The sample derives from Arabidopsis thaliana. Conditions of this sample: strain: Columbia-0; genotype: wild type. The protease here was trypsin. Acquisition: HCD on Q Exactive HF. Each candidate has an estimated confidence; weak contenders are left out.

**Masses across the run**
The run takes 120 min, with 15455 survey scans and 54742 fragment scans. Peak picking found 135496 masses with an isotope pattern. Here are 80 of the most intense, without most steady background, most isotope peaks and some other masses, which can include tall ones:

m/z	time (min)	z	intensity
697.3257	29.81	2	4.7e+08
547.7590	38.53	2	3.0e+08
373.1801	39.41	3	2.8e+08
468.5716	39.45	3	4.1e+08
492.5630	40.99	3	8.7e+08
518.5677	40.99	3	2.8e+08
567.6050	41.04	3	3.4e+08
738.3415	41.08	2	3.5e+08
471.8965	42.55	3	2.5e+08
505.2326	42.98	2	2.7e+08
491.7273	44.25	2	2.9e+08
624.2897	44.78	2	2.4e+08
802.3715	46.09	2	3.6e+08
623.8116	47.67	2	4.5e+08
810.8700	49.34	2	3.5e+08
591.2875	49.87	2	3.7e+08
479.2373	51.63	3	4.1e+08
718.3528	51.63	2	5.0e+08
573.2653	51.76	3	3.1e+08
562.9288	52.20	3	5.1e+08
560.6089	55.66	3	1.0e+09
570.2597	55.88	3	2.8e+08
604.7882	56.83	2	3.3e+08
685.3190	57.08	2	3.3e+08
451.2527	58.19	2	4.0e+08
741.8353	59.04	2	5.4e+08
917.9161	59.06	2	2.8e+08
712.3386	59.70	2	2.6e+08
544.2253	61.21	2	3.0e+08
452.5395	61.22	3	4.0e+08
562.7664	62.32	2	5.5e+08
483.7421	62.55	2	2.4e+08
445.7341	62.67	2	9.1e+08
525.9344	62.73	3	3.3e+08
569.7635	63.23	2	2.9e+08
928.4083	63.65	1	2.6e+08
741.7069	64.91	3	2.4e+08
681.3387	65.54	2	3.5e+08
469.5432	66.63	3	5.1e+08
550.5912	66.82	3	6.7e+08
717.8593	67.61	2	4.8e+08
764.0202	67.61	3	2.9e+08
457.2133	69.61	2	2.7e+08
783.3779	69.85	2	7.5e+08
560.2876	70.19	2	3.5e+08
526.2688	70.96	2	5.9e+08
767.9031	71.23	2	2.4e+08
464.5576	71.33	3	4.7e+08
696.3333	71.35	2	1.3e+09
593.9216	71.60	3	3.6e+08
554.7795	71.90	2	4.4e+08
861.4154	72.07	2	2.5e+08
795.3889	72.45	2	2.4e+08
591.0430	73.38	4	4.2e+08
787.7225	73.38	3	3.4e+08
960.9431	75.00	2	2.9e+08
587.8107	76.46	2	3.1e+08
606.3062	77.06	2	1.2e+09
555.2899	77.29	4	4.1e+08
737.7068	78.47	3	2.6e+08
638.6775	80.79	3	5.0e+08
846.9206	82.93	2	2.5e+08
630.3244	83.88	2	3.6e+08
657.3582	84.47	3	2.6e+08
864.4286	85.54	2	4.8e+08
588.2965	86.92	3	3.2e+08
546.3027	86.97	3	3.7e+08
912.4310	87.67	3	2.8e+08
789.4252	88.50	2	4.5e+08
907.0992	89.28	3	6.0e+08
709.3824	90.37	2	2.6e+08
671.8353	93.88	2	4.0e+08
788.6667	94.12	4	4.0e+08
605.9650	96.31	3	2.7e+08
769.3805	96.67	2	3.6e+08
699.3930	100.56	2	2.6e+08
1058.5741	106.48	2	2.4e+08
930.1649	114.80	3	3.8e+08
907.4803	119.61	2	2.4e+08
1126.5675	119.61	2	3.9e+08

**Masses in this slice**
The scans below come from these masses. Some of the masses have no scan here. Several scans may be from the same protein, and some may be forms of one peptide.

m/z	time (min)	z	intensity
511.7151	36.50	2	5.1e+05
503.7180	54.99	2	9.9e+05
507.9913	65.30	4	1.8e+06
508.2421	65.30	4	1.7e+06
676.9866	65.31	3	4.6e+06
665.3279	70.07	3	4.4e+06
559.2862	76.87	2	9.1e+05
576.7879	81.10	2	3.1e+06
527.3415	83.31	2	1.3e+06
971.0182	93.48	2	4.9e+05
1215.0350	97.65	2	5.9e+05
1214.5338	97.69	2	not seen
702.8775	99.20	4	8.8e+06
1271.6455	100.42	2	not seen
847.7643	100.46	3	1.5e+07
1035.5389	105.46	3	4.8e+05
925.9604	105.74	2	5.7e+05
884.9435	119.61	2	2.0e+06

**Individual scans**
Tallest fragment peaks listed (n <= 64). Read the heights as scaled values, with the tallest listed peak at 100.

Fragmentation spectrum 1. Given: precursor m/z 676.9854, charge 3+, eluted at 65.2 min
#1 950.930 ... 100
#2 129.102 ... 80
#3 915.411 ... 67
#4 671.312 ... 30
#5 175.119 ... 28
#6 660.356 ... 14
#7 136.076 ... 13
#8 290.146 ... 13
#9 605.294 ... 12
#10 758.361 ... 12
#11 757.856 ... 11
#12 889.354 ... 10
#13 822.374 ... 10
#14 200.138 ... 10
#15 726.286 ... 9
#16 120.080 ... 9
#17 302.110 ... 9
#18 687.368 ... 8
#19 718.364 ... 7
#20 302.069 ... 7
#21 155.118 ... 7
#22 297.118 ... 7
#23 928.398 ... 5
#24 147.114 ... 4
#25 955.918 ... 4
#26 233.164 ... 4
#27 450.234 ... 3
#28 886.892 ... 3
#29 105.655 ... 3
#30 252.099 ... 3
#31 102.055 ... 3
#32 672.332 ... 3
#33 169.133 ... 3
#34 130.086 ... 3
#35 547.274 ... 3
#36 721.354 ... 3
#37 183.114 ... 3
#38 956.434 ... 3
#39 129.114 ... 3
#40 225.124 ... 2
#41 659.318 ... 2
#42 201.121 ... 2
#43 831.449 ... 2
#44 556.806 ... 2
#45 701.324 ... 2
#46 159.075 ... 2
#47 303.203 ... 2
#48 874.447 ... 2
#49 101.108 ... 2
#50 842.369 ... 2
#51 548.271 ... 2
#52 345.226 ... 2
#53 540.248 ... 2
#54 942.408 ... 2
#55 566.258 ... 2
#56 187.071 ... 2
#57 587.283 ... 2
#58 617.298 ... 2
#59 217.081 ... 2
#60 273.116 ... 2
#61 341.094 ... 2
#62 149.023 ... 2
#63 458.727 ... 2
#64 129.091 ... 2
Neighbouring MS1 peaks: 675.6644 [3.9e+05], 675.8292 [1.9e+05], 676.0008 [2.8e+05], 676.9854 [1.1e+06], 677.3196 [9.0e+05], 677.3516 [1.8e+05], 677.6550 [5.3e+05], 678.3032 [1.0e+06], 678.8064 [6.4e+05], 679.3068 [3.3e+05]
Putative peptide: KAGEEIRDQLYC[Carbamidomethyl]FEDR (confidence 99%)
From: Histidine--tRNA ligase, chloroplastic/mitochondrial (At3g46100, O82413)
Peak identities:
101.108,a1
102.055,immonium E
120.080,b3-18(2+)
129.114,immonium R
136.076,immonium Y
159.075,internal GE-28
175.119,y1
183.114,b2-17
187.071,internal GE
200.138,b2
273.116,y2-17
290.146,y2
450.234,b8(2+)
566.258,y4
671.312,prec-17(3+)
701.324,y10(2+)
726.286,y5
757.856,y11(2+)
758.361,y11(2+) 13C
822.374,y12(2+)
886.892,y13(2+)
889.354,y6
915.411,y14(2+)
942.408,y15-17(2+)
950.930,y15(2+)

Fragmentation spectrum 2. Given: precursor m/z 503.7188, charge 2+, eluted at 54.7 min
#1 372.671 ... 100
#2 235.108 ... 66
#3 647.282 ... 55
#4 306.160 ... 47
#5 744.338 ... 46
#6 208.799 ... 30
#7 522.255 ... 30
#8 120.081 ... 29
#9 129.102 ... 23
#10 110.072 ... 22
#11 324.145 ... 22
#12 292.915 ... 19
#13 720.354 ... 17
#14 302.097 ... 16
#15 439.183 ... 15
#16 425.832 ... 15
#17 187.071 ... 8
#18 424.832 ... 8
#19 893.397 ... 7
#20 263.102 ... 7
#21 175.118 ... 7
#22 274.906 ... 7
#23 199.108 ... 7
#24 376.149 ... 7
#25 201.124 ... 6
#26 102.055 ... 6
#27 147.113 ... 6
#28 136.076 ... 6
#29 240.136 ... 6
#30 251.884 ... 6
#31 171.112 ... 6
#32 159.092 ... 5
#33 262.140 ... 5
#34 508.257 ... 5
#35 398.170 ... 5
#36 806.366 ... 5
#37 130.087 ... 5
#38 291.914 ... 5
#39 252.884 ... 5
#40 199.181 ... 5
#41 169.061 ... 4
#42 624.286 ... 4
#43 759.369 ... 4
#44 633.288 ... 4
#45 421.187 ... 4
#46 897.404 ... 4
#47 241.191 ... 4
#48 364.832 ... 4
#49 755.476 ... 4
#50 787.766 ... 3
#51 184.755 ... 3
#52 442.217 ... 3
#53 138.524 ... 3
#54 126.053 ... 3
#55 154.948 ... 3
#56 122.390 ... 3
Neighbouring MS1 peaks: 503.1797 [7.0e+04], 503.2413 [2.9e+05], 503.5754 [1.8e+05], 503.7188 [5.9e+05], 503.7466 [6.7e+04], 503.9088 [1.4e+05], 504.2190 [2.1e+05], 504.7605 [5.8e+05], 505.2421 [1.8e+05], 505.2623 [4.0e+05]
Putative peptide: DFPPEDMR (confidence 99%)
From: Histidine--tRNA ligase, chloroplastic/mitochondrial (At3g46100, O82413)
Peak identities:
102.055,immonium E
120.081,immonium F
175.118,y1
235.108,a2
263.102,b2
306.160,y2
324.145,y5(2+)
372.671,y6(2+)
421.187,y3
439.183,internal PPED
647.282,y5
744.338,y6

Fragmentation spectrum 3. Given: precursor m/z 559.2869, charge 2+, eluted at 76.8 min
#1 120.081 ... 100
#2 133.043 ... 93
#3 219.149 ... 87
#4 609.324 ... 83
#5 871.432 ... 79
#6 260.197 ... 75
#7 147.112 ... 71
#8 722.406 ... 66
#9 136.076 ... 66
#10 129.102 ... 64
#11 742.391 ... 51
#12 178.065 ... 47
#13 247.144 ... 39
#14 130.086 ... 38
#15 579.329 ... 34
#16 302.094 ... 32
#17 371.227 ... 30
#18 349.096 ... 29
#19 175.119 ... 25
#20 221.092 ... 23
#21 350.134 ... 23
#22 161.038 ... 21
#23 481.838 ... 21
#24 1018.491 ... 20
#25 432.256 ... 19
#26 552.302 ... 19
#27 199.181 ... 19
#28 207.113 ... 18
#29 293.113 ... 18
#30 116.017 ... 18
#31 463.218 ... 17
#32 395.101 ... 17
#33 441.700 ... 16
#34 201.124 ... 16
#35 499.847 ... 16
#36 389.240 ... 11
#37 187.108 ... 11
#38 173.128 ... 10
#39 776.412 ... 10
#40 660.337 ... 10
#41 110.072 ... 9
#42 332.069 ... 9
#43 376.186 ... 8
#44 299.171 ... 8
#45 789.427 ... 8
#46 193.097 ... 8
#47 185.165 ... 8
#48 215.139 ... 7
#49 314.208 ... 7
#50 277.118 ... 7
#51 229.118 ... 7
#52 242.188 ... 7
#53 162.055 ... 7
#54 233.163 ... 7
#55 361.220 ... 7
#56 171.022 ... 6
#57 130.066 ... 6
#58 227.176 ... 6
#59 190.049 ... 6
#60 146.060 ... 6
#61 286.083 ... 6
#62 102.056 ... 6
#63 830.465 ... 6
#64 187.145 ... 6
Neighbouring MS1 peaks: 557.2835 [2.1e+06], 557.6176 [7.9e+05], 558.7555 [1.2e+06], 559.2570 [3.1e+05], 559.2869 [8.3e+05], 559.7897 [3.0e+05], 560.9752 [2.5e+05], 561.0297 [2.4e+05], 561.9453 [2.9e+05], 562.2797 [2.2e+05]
Putative peptide: VFEYFASVR (confidence 99%)
From: Calcium uptake protein, mitochondrial (MICU, Q9SZ45)
Peak identities:
102.056,immonium E
120.081,immonium F
136.076,immonium Y
175.119,y1
219.149,a2
247.144,b2
361.220,y3
376.186,b3
432.256,y4
579.329,y5
742.391,y6
871.432,y7
1018.491,y8

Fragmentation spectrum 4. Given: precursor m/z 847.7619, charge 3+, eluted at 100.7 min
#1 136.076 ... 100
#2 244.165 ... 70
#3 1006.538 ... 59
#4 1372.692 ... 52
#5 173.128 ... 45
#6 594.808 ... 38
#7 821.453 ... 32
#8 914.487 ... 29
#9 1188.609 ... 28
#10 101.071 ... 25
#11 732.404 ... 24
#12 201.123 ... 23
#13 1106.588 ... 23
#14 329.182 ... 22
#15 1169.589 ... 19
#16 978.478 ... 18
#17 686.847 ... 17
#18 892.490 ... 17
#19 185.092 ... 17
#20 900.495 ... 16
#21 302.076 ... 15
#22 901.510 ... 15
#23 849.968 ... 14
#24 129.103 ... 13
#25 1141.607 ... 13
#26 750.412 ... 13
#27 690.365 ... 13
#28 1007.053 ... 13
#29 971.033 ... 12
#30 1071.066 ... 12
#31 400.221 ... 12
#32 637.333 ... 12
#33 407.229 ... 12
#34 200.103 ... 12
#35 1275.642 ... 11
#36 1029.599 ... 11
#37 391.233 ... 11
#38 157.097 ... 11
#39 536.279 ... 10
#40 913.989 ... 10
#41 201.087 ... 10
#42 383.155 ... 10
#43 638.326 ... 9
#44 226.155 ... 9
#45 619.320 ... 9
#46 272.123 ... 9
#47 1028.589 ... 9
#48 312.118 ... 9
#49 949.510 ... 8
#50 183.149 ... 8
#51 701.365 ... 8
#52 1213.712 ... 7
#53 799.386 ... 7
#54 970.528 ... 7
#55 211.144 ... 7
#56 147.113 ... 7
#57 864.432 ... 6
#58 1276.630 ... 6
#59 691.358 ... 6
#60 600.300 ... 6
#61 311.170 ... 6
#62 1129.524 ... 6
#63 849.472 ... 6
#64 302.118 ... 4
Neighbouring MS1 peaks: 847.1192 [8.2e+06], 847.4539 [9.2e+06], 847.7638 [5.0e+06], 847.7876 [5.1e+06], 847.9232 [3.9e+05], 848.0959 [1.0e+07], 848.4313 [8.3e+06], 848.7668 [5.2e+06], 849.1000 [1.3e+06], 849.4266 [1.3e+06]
Putative peptide: VVHEATIAAGGYPSPLNYYFFPK (confidence 99%)
From: Methionine aminopeptidase 1A (MAP1A, Q9SLN5)
Peak identities:
129.103,y1-18
136.076,immonium Y
147.113,y1
157.097,internal PS-28
183.149,internal PL-28
185.092,internal PS
200.103,internal AAG
201.087,internal EA
211.144,internal PL
226.155,y2-18
244.165,y2
391.233,y3
536.279,b5
594.808,y9(2+)
619.320,b6-18
637.333,b6
638.326,y10(2+)
686.847,y11(2+)
701.365,y5
732.404,b7-18
750.412,b7
821.453,b8
864.432,y6
892.490,b9
949.510,b10
978.478,y7
1006.538,b11
1141.607,a12
1169.589,b12
1188.609,y9
1275.642,y10
1372.692,y11

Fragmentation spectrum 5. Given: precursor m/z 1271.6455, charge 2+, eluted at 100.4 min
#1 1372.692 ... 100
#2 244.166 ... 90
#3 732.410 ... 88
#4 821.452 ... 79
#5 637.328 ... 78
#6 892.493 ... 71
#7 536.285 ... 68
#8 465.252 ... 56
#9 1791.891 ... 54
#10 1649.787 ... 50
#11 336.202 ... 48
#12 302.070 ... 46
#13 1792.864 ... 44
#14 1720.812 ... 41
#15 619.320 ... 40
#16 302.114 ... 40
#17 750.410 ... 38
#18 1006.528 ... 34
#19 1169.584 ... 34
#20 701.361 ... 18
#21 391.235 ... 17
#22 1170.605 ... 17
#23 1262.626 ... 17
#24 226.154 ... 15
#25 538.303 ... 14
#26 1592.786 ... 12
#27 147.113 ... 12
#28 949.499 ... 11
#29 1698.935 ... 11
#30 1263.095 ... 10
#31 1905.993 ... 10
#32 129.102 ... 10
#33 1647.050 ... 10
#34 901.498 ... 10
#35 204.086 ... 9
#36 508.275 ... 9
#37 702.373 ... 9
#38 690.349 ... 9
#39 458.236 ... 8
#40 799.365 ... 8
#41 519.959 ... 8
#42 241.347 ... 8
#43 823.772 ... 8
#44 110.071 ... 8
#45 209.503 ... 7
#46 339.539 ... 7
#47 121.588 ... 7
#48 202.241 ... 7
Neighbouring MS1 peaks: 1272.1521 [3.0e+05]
Putative peptide: VVHEATIAAGGYPSPLNYYFFPK isolated at M+1 (confidence 99%)
From: Methionine aminopeptidase 1A (MAP1A, Q9SLN5)
Peak identities:
110.071,immonium H
129.102,y1-18
147.113,y1
226.154,y2-18
244.166,y2
336.202,b3
391.235,y3
465.252,b4
536.285,b5
538.303,y4
619.320,b6-18
637.328,b6
701.361,y5
732.410,b7-18
750.410,b7
821.452,b8
892.493,b9
949.499,b10
1006.528,b11
1169.584,b12
1262.626,prec-17(2+)
1372.692,y11
1592.786,y13
1649.787,y14
1720.812,y15
1791.891,y16

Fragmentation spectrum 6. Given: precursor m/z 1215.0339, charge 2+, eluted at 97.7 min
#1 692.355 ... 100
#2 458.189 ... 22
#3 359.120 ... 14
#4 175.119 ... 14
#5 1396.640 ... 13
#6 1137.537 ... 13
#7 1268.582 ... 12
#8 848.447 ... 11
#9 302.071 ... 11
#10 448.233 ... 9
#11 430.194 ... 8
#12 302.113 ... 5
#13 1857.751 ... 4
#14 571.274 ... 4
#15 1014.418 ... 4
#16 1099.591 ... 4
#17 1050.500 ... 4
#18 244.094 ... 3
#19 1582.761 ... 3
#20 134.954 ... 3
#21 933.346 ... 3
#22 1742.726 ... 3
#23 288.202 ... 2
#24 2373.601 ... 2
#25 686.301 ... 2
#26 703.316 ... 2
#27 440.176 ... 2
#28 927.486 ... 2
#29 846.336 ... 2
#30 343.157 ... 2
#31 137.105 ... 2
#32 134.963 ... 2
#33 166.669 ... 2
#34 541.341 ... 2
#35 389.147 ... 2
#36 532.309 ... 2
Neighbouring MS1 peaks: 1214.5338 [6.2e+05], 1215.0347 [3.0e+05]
Putative peptide: DGADVIDC[Carbamidomethyl]SVQMSSDGVPFC[Carbamidomethyl]LR isolated at M+1 (confidence 99%)
From: Glycerophosphodiester phosphodiesterase GDPDL1 (GDPDL1, Q7Y208)
Peak identities:
175.119,y1
244.094,b3
288.202,y2
359.120,b4
389.147,internal IDC[Carbamidomethyl]
430.194,a5
440.176,b5-18
448.233,y3
458.189,b5
571.274,b6
686.301,b7
692.355,y5
846.336,b8
848.447,y7
1014.418,b10-18
1050.500,y9
1137.537,y10
1268.582,y11
1396.640,y12

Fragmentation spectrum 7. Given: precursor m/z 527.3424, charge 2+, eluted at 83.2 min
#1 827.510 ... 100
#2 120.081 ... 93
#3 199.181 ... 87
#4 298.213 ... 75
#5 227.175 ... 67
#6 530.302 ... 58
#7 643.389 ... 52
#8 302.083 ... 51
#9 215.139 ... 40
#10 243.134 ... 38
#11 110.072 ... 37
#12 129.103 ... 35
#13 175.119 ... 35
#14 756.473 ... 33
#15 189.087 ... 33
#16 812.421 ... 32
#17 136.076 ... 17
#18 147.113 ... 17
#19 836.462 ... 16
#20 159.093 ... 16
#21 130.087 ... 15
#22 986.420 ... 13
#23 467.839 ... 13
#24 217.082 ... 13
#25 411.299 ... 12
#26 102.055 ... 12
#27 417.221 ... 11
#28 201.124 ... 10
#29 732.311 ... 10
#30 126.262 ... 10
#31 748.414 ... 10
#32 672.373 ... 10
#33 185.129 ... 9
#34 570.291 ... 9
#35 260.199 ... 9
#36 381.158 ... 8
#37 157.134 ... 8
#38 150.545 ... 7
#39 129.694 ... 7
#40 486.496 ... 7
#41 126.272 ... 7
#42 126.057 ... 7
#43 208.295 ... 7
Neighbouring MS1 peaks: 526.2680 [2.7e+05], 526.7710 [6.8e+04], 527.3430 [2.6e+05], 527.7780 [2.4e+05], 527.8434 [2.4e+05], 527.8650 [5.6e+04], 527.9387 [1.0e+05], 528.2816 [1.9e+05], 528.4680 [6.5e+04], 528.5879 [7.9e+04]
Putative peptide: ILALLIQNR (confidence 99%)
From: Serine acetyltransferase 3, mitochondrial (SAT3, Q39218)
Peak identities:
157.134,internal LA-28
175.119,y1
185.129,internal LA
199.181,a2
227.175,b2
298.213,b3
411.299,b4
417.221,y3
530.302,y4
643.389,y5
756.473,y6
827.510,y7

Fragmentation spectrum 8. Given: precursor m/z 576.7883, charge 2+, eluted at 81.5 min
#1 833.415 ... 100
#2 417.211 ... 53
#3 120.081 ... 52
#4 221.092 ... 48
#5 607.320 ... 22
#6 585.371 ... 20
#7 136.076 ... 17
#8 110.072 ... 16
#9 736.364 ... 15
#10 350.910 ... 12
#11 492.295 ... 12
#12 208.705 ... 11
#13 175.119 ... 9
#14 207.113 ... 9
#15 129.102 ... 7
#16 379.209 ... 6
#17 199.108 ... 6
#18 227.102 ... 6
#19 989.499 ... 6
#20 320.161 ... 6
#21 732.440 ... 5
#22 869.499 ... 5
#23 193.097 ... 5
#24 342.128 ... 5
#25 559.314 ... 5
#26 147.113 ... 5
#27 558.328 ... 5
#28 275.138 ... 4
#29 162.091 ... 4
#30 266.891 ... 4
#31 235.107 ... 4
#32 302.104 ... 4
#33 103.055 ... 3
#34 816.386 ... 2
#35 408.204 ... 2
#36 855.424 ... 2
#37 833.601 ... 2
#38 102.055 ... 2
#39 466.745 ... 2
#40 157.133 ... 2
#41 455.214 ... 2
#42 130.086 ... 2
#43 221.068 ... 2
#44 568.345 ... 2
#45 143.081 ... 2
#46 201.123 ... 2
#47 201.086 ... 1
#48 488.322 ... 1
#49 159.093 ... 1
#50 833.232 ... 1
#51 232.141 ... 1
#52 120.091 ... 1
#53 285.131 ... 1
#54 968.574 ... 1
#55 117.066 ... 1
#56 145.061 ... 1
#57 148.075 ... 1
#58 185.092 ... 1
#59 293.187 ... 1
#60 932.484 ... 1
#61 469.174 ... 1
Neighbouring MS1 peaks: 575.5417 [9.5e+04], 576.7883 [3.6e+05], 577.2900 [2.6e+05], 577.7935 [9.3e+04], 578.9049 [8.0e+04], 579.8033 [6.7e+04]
Putative peptide: YGVPEDLFGR (confidence 99%)
From: Histidine--tRNA ligase, chloroplastic/mitochondrial (At3g46100, O82413)
Peak identities:
102.055,immonium E
120.081,immonium F
136.076,immonium Y
175.119,y1
193.097,a2
199.108,internal PE-28
221.092,b2
227.102,internal PE
232.141,y2
320.161,b3
342.128,internal PED
379.209,y3
408.204,y7-18(2+)
417.211,b4
455.214,internal PEDL
466.745,y8(2+)
492.295,y4
607.320,y5
736.364,y6
816.386,y7-17
833.415,y7
932.484,y8
989.499,y9
Probable co-eluting peptide: FSGDNASEDHC[Carbamidomethyl]LVHFPSLIR, charge 4, m/z 576.02; its peaks: b2 235.107, y4 488.322, y5 585.371, y6 732.440, y7 869.499, y8 968.574

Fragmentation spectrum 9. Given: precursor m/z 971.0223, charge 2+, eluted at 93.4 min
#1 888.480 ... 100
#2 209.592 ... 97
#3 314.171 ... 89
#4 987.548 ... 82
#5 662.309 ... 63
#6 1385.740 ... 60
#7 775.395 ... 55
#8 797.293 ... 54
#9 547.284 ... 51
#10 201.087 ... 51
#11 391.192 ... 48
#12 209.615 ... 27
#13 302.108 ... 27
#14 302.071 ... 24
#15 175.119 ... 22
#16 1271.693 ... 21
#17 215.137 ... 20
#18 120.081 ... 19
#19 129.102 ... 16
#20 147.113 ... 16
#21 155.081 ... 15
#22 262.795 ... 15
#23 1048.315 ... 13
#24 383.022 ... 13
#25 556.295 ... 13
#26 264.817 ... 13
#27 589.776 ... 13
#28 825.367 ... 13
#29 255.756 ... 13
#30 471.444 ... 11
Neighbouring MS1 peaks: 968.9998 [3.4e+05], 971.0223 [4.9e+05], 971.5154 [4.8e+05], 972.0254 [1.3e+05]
Putative peptide: AELLENGNLVLIDGVSER (confidence 99%)
From: G-type lectin S-receptor-like serine/threonine-protein kinase At1g61370 (At1g61370, O64783)
Peak identities:
175.119,y1
201.087,b2
314.171,b3
391.192,y3
547.284,y5
556.295,b5
662.309,y6
775.395,y7
888.480,y8
987.548,y9
1271.693,y12
1385.740,y13

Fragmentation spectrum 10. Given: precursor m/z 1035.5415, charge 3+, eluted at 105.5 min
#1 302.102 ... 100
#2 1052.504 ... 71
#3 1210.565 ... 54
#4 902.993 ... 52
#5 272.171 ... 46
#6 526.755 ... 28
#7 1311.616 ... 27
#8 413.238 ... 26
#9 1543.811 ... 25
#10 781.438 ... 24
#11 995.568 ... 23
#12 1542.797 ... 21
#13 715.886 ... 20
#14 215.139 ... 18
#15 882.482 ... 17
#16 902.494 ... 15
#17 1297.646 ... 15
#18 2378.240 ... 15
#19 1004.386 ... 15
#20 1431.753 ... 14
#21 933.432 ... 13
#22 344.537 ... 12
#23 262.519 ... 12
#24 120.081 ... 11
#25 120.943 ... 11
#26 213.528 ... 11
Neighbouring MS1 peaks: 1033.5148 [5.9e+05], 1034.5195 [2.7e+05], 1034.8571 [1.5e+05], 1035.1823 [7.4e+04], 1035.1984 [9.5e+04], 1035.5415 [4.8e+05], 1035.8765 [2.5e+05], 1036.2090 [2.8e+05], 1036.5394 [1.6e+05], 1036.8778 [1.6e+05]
Putative peptide: ITPVDDKLIPTGEITSITGTP[Oxidation]YDFLEPR (confidence 35%); else another sequence or form (confidence 65%)
From: Aldose 1-epimerase (T23J7.130, Q9STT3), if the peptide is right
Peak identities:
120.081,immonium F
215.139,b2
272.171,y2
526.755,y8(2+)
882.482,b8
995.568,b9
1052.504,y8
1210.565,y10
1311.616,y11

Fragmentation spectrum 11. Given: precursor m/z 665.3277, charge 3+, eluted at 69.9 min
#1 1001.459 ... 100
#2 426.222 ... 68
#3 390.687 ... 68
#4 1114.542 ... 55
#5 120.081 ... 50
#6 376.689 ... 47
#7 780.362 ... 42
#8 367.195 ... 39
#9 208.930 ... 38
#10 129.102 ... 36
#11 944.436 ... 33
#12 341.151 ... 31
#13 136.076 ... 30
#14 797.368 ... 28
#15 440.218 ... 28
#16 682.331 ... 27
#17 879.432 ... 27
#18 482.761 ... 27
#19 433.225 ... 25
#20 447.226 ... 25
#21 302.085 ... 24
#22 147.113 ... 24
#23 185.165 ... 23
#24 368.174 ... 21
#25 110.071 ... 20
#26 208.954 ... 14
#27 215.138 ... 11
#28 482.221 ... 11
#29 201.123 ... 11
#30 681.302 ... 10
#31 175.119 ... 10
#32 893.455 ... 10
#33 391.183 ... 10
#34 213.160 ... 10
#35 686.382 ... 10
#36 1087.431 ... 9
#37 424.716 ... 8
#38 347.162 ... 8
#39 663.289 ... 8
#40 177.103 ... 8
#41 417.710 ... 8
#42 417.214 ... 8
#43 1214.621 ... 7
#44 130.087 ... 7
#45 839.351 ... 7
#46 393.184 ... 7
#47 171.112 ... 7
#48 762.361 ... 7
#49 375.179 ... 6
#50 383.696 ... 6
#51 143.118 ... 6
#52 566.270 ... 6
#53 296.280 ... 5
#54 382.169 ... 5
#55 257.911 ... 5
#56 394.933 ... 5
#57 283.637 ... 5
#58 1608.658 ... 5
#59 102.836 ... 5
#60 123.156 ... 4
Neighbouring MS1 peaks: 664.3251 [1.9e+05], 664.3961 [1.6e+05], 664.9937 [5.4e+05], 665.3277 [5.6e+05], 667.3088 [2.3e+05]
Putative peptide: HGKQDDVVLGFDTVDGYK isolated at M+1 (confidence 99%)
From: Aldose 1-epimerase (T23J7.130, Q9STT3)
Peak identities:
110.071,immonium H
120.081,immonium F
129.102,y1-18
130.087,y1-17
136.076,immonium Y
143.118,internal LG-28
147.113,y1
171.112,internal LG
185.165,internal VL-28
201.123,internal TV
213.160,internal VL
283.637,b5(2+)
341.151,b6(2+)
367.195,y3
382.169,b7-17(2+)
390.687,b7(2+)
433.225,b4-18
440.218,b8(2+)
482.221,y4
566.270,b5
663.289,b6-18
681.302,b6
682.331,y6
762.361,b7-18
780.362,b7
797.368,y7
879.432,b8
944.436,y8
1001.459,y9
1114.542,y10

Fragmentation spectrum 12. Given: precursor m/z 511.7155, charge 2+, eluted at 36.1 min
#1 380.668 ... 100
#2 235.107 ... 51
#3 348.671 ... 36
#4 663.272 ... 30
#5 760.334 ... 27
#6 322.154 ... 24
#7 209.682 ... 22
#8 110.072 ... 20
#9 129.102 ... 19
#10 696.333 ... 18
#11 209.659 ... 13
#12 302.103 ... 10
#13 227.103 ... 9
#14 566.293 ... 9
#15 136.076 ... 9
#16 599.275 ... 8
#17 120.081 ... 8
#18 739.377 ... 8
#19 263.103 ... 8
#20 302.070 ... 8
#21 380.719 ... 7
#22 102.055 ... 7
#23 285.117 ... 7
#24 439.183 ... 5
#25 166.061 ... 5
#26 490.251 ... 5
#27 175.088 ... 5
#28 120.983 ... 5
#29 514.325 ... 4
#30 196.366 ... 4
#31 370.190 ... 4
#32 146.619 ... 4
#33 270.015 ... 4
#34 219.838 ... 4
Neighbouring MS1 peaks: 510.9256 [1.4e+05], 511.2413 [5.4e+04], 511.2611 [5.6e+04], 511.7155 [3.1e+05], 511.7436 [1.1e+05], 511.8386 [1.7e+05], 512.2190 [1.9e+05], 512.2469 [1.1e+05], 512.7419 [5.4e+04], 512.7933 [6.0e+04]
Relative to scan 2, the neutral mass is about 15.99 Da heavier. Recurring here: scan 2's b2. Shifted by that mass, divided by the ion's charge: that scan's y2 to 322.154, y5 to 663.272, y6 to 760.334, y6(2+) to 380.668.
Putative peptide: DFPPEDM[Oxidation]R (confidence 90%)
From: Histidine--tRNA ligase, chloroplastic/mitochondrial (At3g46100, O82413)
Peak identities:
102.055,immonium E
120.081,immonium F
227.103,internal PE
235.107,a2
263.103,b2
322.154,y2
348.671,y6-64(2+)
380.668,y6(2+)
439.183,internal PPED
599.275,y5-64
663.272,y5
696.333,y6-64
760.334,y6

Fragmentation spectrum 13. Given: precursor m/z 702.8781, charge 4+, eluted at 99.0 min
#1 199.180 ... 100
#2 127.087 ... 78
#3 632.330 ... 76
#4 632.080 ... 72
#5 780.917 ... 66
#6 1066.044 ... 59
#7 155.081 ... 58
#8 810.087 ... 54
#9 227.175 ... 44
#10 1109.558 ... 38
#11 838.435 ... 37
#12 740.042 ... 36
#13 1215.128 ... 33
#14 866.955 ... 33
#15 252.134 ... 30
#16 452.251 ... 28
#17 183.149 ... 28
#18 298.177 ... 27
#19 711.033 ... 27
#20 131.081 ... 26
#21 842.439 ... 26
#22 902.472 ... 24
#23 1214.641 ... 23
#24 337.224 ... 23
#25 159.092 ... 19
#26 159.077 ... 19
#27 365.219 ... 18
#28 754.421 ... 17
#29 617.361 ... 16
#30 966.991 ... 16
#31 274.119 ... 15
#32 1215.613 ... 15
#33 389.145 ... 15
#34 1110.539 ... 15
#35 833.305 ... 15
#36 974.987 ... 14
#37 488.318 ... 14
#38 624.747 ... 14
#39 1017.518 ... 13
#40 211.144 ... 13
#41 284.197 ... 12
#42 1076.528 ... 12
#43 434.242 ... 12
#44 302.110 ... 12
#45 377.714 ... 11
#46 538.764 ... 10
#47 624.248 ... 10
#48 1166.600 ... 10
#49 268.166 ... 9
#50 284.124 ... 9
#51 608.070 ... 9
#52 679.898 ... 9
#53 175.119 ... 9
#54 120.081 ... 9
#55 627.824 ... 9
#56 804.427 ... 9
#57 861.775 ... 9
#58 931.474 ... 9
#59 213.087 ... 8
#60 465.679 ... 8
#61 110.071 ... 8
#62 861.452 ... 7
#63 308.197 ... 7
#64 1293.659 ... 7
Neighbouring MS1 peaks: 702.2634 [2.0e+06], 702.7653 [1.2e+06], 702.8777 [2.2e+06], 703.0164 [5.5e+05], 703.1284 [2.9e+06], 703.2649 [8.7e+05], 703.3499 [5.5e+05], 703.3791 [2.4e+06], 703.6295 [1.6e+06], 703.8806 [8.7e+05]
Putative peptide: LLGPPISPTEAGSDDHLQLLHELVTR (confidence 99%)
From: Uncharacterized protein F1M20.21 (F1M20.21, Q9CA62)
Peak identities:
110.071,immonium H
127.087,internal GP-28
155.081,internal GP
175.119,y1
183.149,internal PI-28
199.180,a2
211.144,internal PI
227.175,b2
252.134,internal GPP
268.166,internal LGP
284.197,b3
298.177,internal PIS
308.197,internal PPI
365.219,internal LGPP
377.714,y6(2+)
488.318,y4
617.361,y5
632.080,y23(4+)
632.330,y23(4+) 13C
679.898,y11(2+)
711.033,y19(3+)
740.042,y20(3+)
754.421,y6
810.087,y22(3+)
838.435,y14(2+)
842.439,y23(3+)
861.452,y24(3+)
866.955,y15(2+)
902.472,y16(2+)
966.991,y17(2+)
1017.518,y18(2+)
1066.044,y19(2+)
1109.558,y20(2+)

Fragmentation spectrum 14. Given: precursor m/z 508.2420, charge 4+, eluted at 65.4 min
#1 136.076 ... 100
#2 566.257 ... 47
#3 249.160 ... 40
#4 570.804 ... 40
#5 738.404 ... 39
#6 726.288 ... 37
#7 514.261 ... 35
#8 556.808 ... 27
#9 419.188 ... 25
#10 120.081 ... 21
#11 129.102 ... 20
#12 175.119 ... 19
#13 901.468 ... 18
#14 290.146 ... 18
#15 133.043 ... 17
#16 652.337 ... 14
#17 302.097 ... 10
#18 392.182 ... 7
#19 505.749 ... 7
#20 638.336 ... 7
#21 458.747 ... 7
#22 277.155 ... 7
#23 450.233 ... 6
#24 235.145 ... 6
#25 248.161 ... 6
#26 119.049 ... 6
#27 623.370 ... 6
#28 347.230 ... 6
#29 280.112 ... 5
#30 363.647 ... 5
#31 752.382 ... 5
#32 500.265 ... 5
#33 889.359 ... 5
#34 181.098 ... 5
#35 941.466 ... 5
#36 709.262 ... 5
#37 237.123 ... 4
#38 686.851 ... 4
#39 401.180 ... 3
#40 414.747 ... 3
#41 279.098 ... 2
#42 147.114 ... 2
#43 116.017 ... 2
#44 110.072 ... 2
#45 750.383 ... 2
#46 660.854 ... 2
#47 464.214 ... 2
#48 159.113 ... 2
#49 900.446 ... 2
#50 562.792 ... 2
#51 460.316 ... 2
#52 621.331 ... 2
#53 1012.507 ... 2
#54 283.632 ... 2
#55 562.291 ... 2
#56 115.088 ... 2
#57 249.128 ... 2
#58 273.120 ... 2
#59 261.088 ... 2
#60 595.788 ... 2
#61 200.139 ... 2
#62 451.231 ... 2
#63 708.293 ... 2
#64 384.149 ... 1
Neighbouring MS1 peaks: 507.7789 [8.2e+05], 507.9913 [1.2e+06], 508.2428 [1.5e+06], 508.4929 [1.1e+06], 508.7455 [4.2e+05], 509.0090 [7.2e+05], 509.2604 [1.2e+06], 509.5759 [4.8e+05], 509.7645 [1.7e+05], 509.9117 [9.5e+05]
Putative peptide: KAGEEIRDQLYC[Carbamidomethyl]FEDR isolated at M+1 (confidence 99%)
From: Histidine--tRNA ligase, chloroplastic/mitochondrial (At3g46100, O82413)
Peak identities:
120.081,b3-18(2+)
133.043,immonium C(cam)
136.076,immonium Y
175.119,y1
200.139,b2
249.160,internal LY-28
273.120,y2-17
277.155,internal LY
283.632,y4(2+)
290.146,y2
363.647,y5(2+)
401.180,y3-18
419.188,y3
450.233,b8(2+)
505.749,b9-17(2+)
514.261,b9(2+)
562.291,b10-17(2+)
562.792,b10-17(2+) 13C
566.257,y4
570.804,b10(2+)
652.337,b11(2+)
709.262,y5-17
726.288,y5
889.359,y6

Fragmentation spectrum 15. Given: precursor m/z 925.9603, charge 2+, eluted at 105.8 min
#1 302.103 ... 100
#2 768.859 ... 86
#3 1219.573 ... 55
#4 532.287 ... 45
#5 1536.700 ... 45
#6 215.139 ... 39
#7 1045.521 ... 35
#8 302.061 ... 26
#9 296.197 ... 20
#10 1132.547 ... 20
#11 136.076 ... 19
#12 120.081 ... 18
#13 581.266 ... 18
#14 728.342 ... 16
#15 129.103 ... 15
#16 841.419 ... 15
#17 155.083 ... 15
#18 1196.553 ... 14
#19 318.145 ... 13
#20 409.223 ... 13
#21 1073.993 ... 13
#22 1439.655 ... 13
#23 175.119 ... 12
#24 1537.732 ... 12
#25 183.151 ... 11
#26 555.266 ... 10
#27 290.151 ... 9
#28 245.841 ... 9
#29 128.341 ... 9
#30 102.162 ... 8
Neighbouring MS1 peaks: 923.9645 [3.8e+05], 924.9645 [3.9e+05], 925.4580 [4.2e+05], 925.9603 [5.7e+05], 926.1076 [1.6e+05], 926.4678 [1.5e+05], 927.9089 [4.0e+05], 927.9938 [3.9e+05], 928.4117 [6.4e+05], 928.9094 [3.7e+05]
Putative peptide: LSLPGYSSGFIFGDAYR isolated at M+1 (confidence 99%)
From: Calcium uptake protein, mitochondrial (MICU, Q9SZ45)
Peak identities:
120.081,immonium F
136.076,immonium Y
155.083,internal PG
175.119,y1
296.197,b3-18
318.145,internal PGY
409.223,y3
581.266,y5
728.342,y6
768.859,y14(2+)
841.419,y7
1045.521,y9
1132.547,y10
1219.573,y11
1439.655,y13
1536.700,y14

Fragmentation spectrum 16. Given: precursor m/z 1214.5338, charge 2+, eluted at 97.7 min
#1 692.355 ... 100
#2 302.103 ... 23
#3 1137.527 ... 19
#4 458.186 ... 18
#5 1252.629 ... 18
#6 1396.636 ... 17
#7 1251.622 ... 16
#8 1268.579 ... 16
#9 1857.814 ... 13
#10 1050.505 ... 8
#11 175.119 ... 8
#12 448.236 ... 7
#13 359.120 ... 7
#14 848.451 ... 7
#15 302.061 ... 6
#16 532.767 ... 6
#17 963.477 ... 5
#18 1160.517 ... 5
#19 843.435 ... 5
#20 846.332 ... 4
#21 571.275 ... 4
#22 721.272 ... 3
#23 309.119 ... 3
Putative peptide: DGADVIDC[Carbamidomethyl]SVQMSSDGVPFC[Carbamidomethyl]LR (confidence 99%)
From: Glycerophosphodiester phosphodiesterase GDPDL1 (GDPDL1, Q7Y208)
Peak identities:
175.119,y1
359.120,b4
448.236,y3
458.186,b5
571.275,b6
692.355,y5
846.332,b8
848.451,y7
963.477,y8
1050.505,y9
1137.527,y10
1268.579,y11
1396.636,y12
1857.814,y16

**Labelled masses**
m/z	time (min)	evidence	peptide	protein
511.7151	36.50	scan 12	DFPPEDM[Oxidation]R	At3g46100
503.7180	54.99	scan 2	DFPPEDMR	At3g46100
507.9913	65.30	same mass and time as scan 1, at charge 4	KAGEEIRDQLYC[Carbamidomethyl]FEDR	At3g46100
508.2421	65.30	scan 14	KAGEEIRDQLYC[Carbamidomethyl]FEDR isolated at M+1	At3g46100
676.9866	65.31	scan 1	KAGEEIRDQLYC[Carbamidomethyl]FEDR	At3g46100
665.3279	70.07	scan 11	HGKQDDVVLGFDTVDGYK isolated at M+1	T23J7.130
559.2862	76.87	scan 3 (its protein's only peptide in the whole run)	VFEYFASVR	MICU (rests on one peptide)
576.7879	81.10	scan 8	YGVPEDLFGR	At3g46100
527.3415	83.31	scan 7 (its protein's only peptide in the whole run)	ILALLIQNR	SAT3 (rests on one peptide)
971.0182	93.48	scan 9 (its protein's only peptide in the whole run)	AELLENGNLVLIDGVSER	At1g61370 (rests on one peptide)
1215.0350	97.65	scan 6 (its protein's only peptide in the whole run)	DGADVIDC[Carbamidomethyl]SVQMSSDGVPFC[Carbamidomethyl]LR isolated at M+1	GDPDL1 (rests on one peptide)
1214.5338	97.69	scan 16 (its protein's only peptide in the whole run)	DGADVIDC[Carbamidomethyl]SVQMSSDGVPFC[Carbamidomethyl]LR	GDPDL1 (rests on one peptide)
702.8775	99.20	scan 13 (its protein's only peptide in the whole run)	LLGPPISPTEAGSDDHLQLLHELVTR	F1M20.21 (rests on one peptide)
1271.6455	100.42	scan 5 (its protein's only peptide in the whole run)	VVHEATIAAGGYPSPLNYYFFPK isolated at M+1	MAP1A (rests on one peptide)
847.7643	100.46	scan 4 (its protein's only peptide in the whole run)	VVHEATIAAGGYPSPLNYYFFPK	MAP1A (rests on one peptide)
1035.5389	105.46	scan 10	ITPVDDKLIPTGEITSITGTP[Oxidation]YDFLEPR (only a guess)	T23J7.130, if the peptide is right
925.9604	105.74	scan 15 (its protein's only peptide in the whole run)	LSLPGYSSGFIFGDAYR isolated at M+1	MICU (rests on one peptide)
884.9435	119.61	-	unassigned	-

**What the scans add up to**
- Scans 1, 2, 8, 12 and 14: 3 peptides of Histidine--tRNA ligase, chloroplastic/mitochondrial (At3g46100, O82413). These scans cover residues 77-84, 119-134 and 240-249 of its 486 residues.
- Scans 3 and 15: 2 peptides of Calcium uptake protein, mitochondrial (MICU, Q9SZ45). These scans cover residues 123-139 and 159-167 of its 498 residues.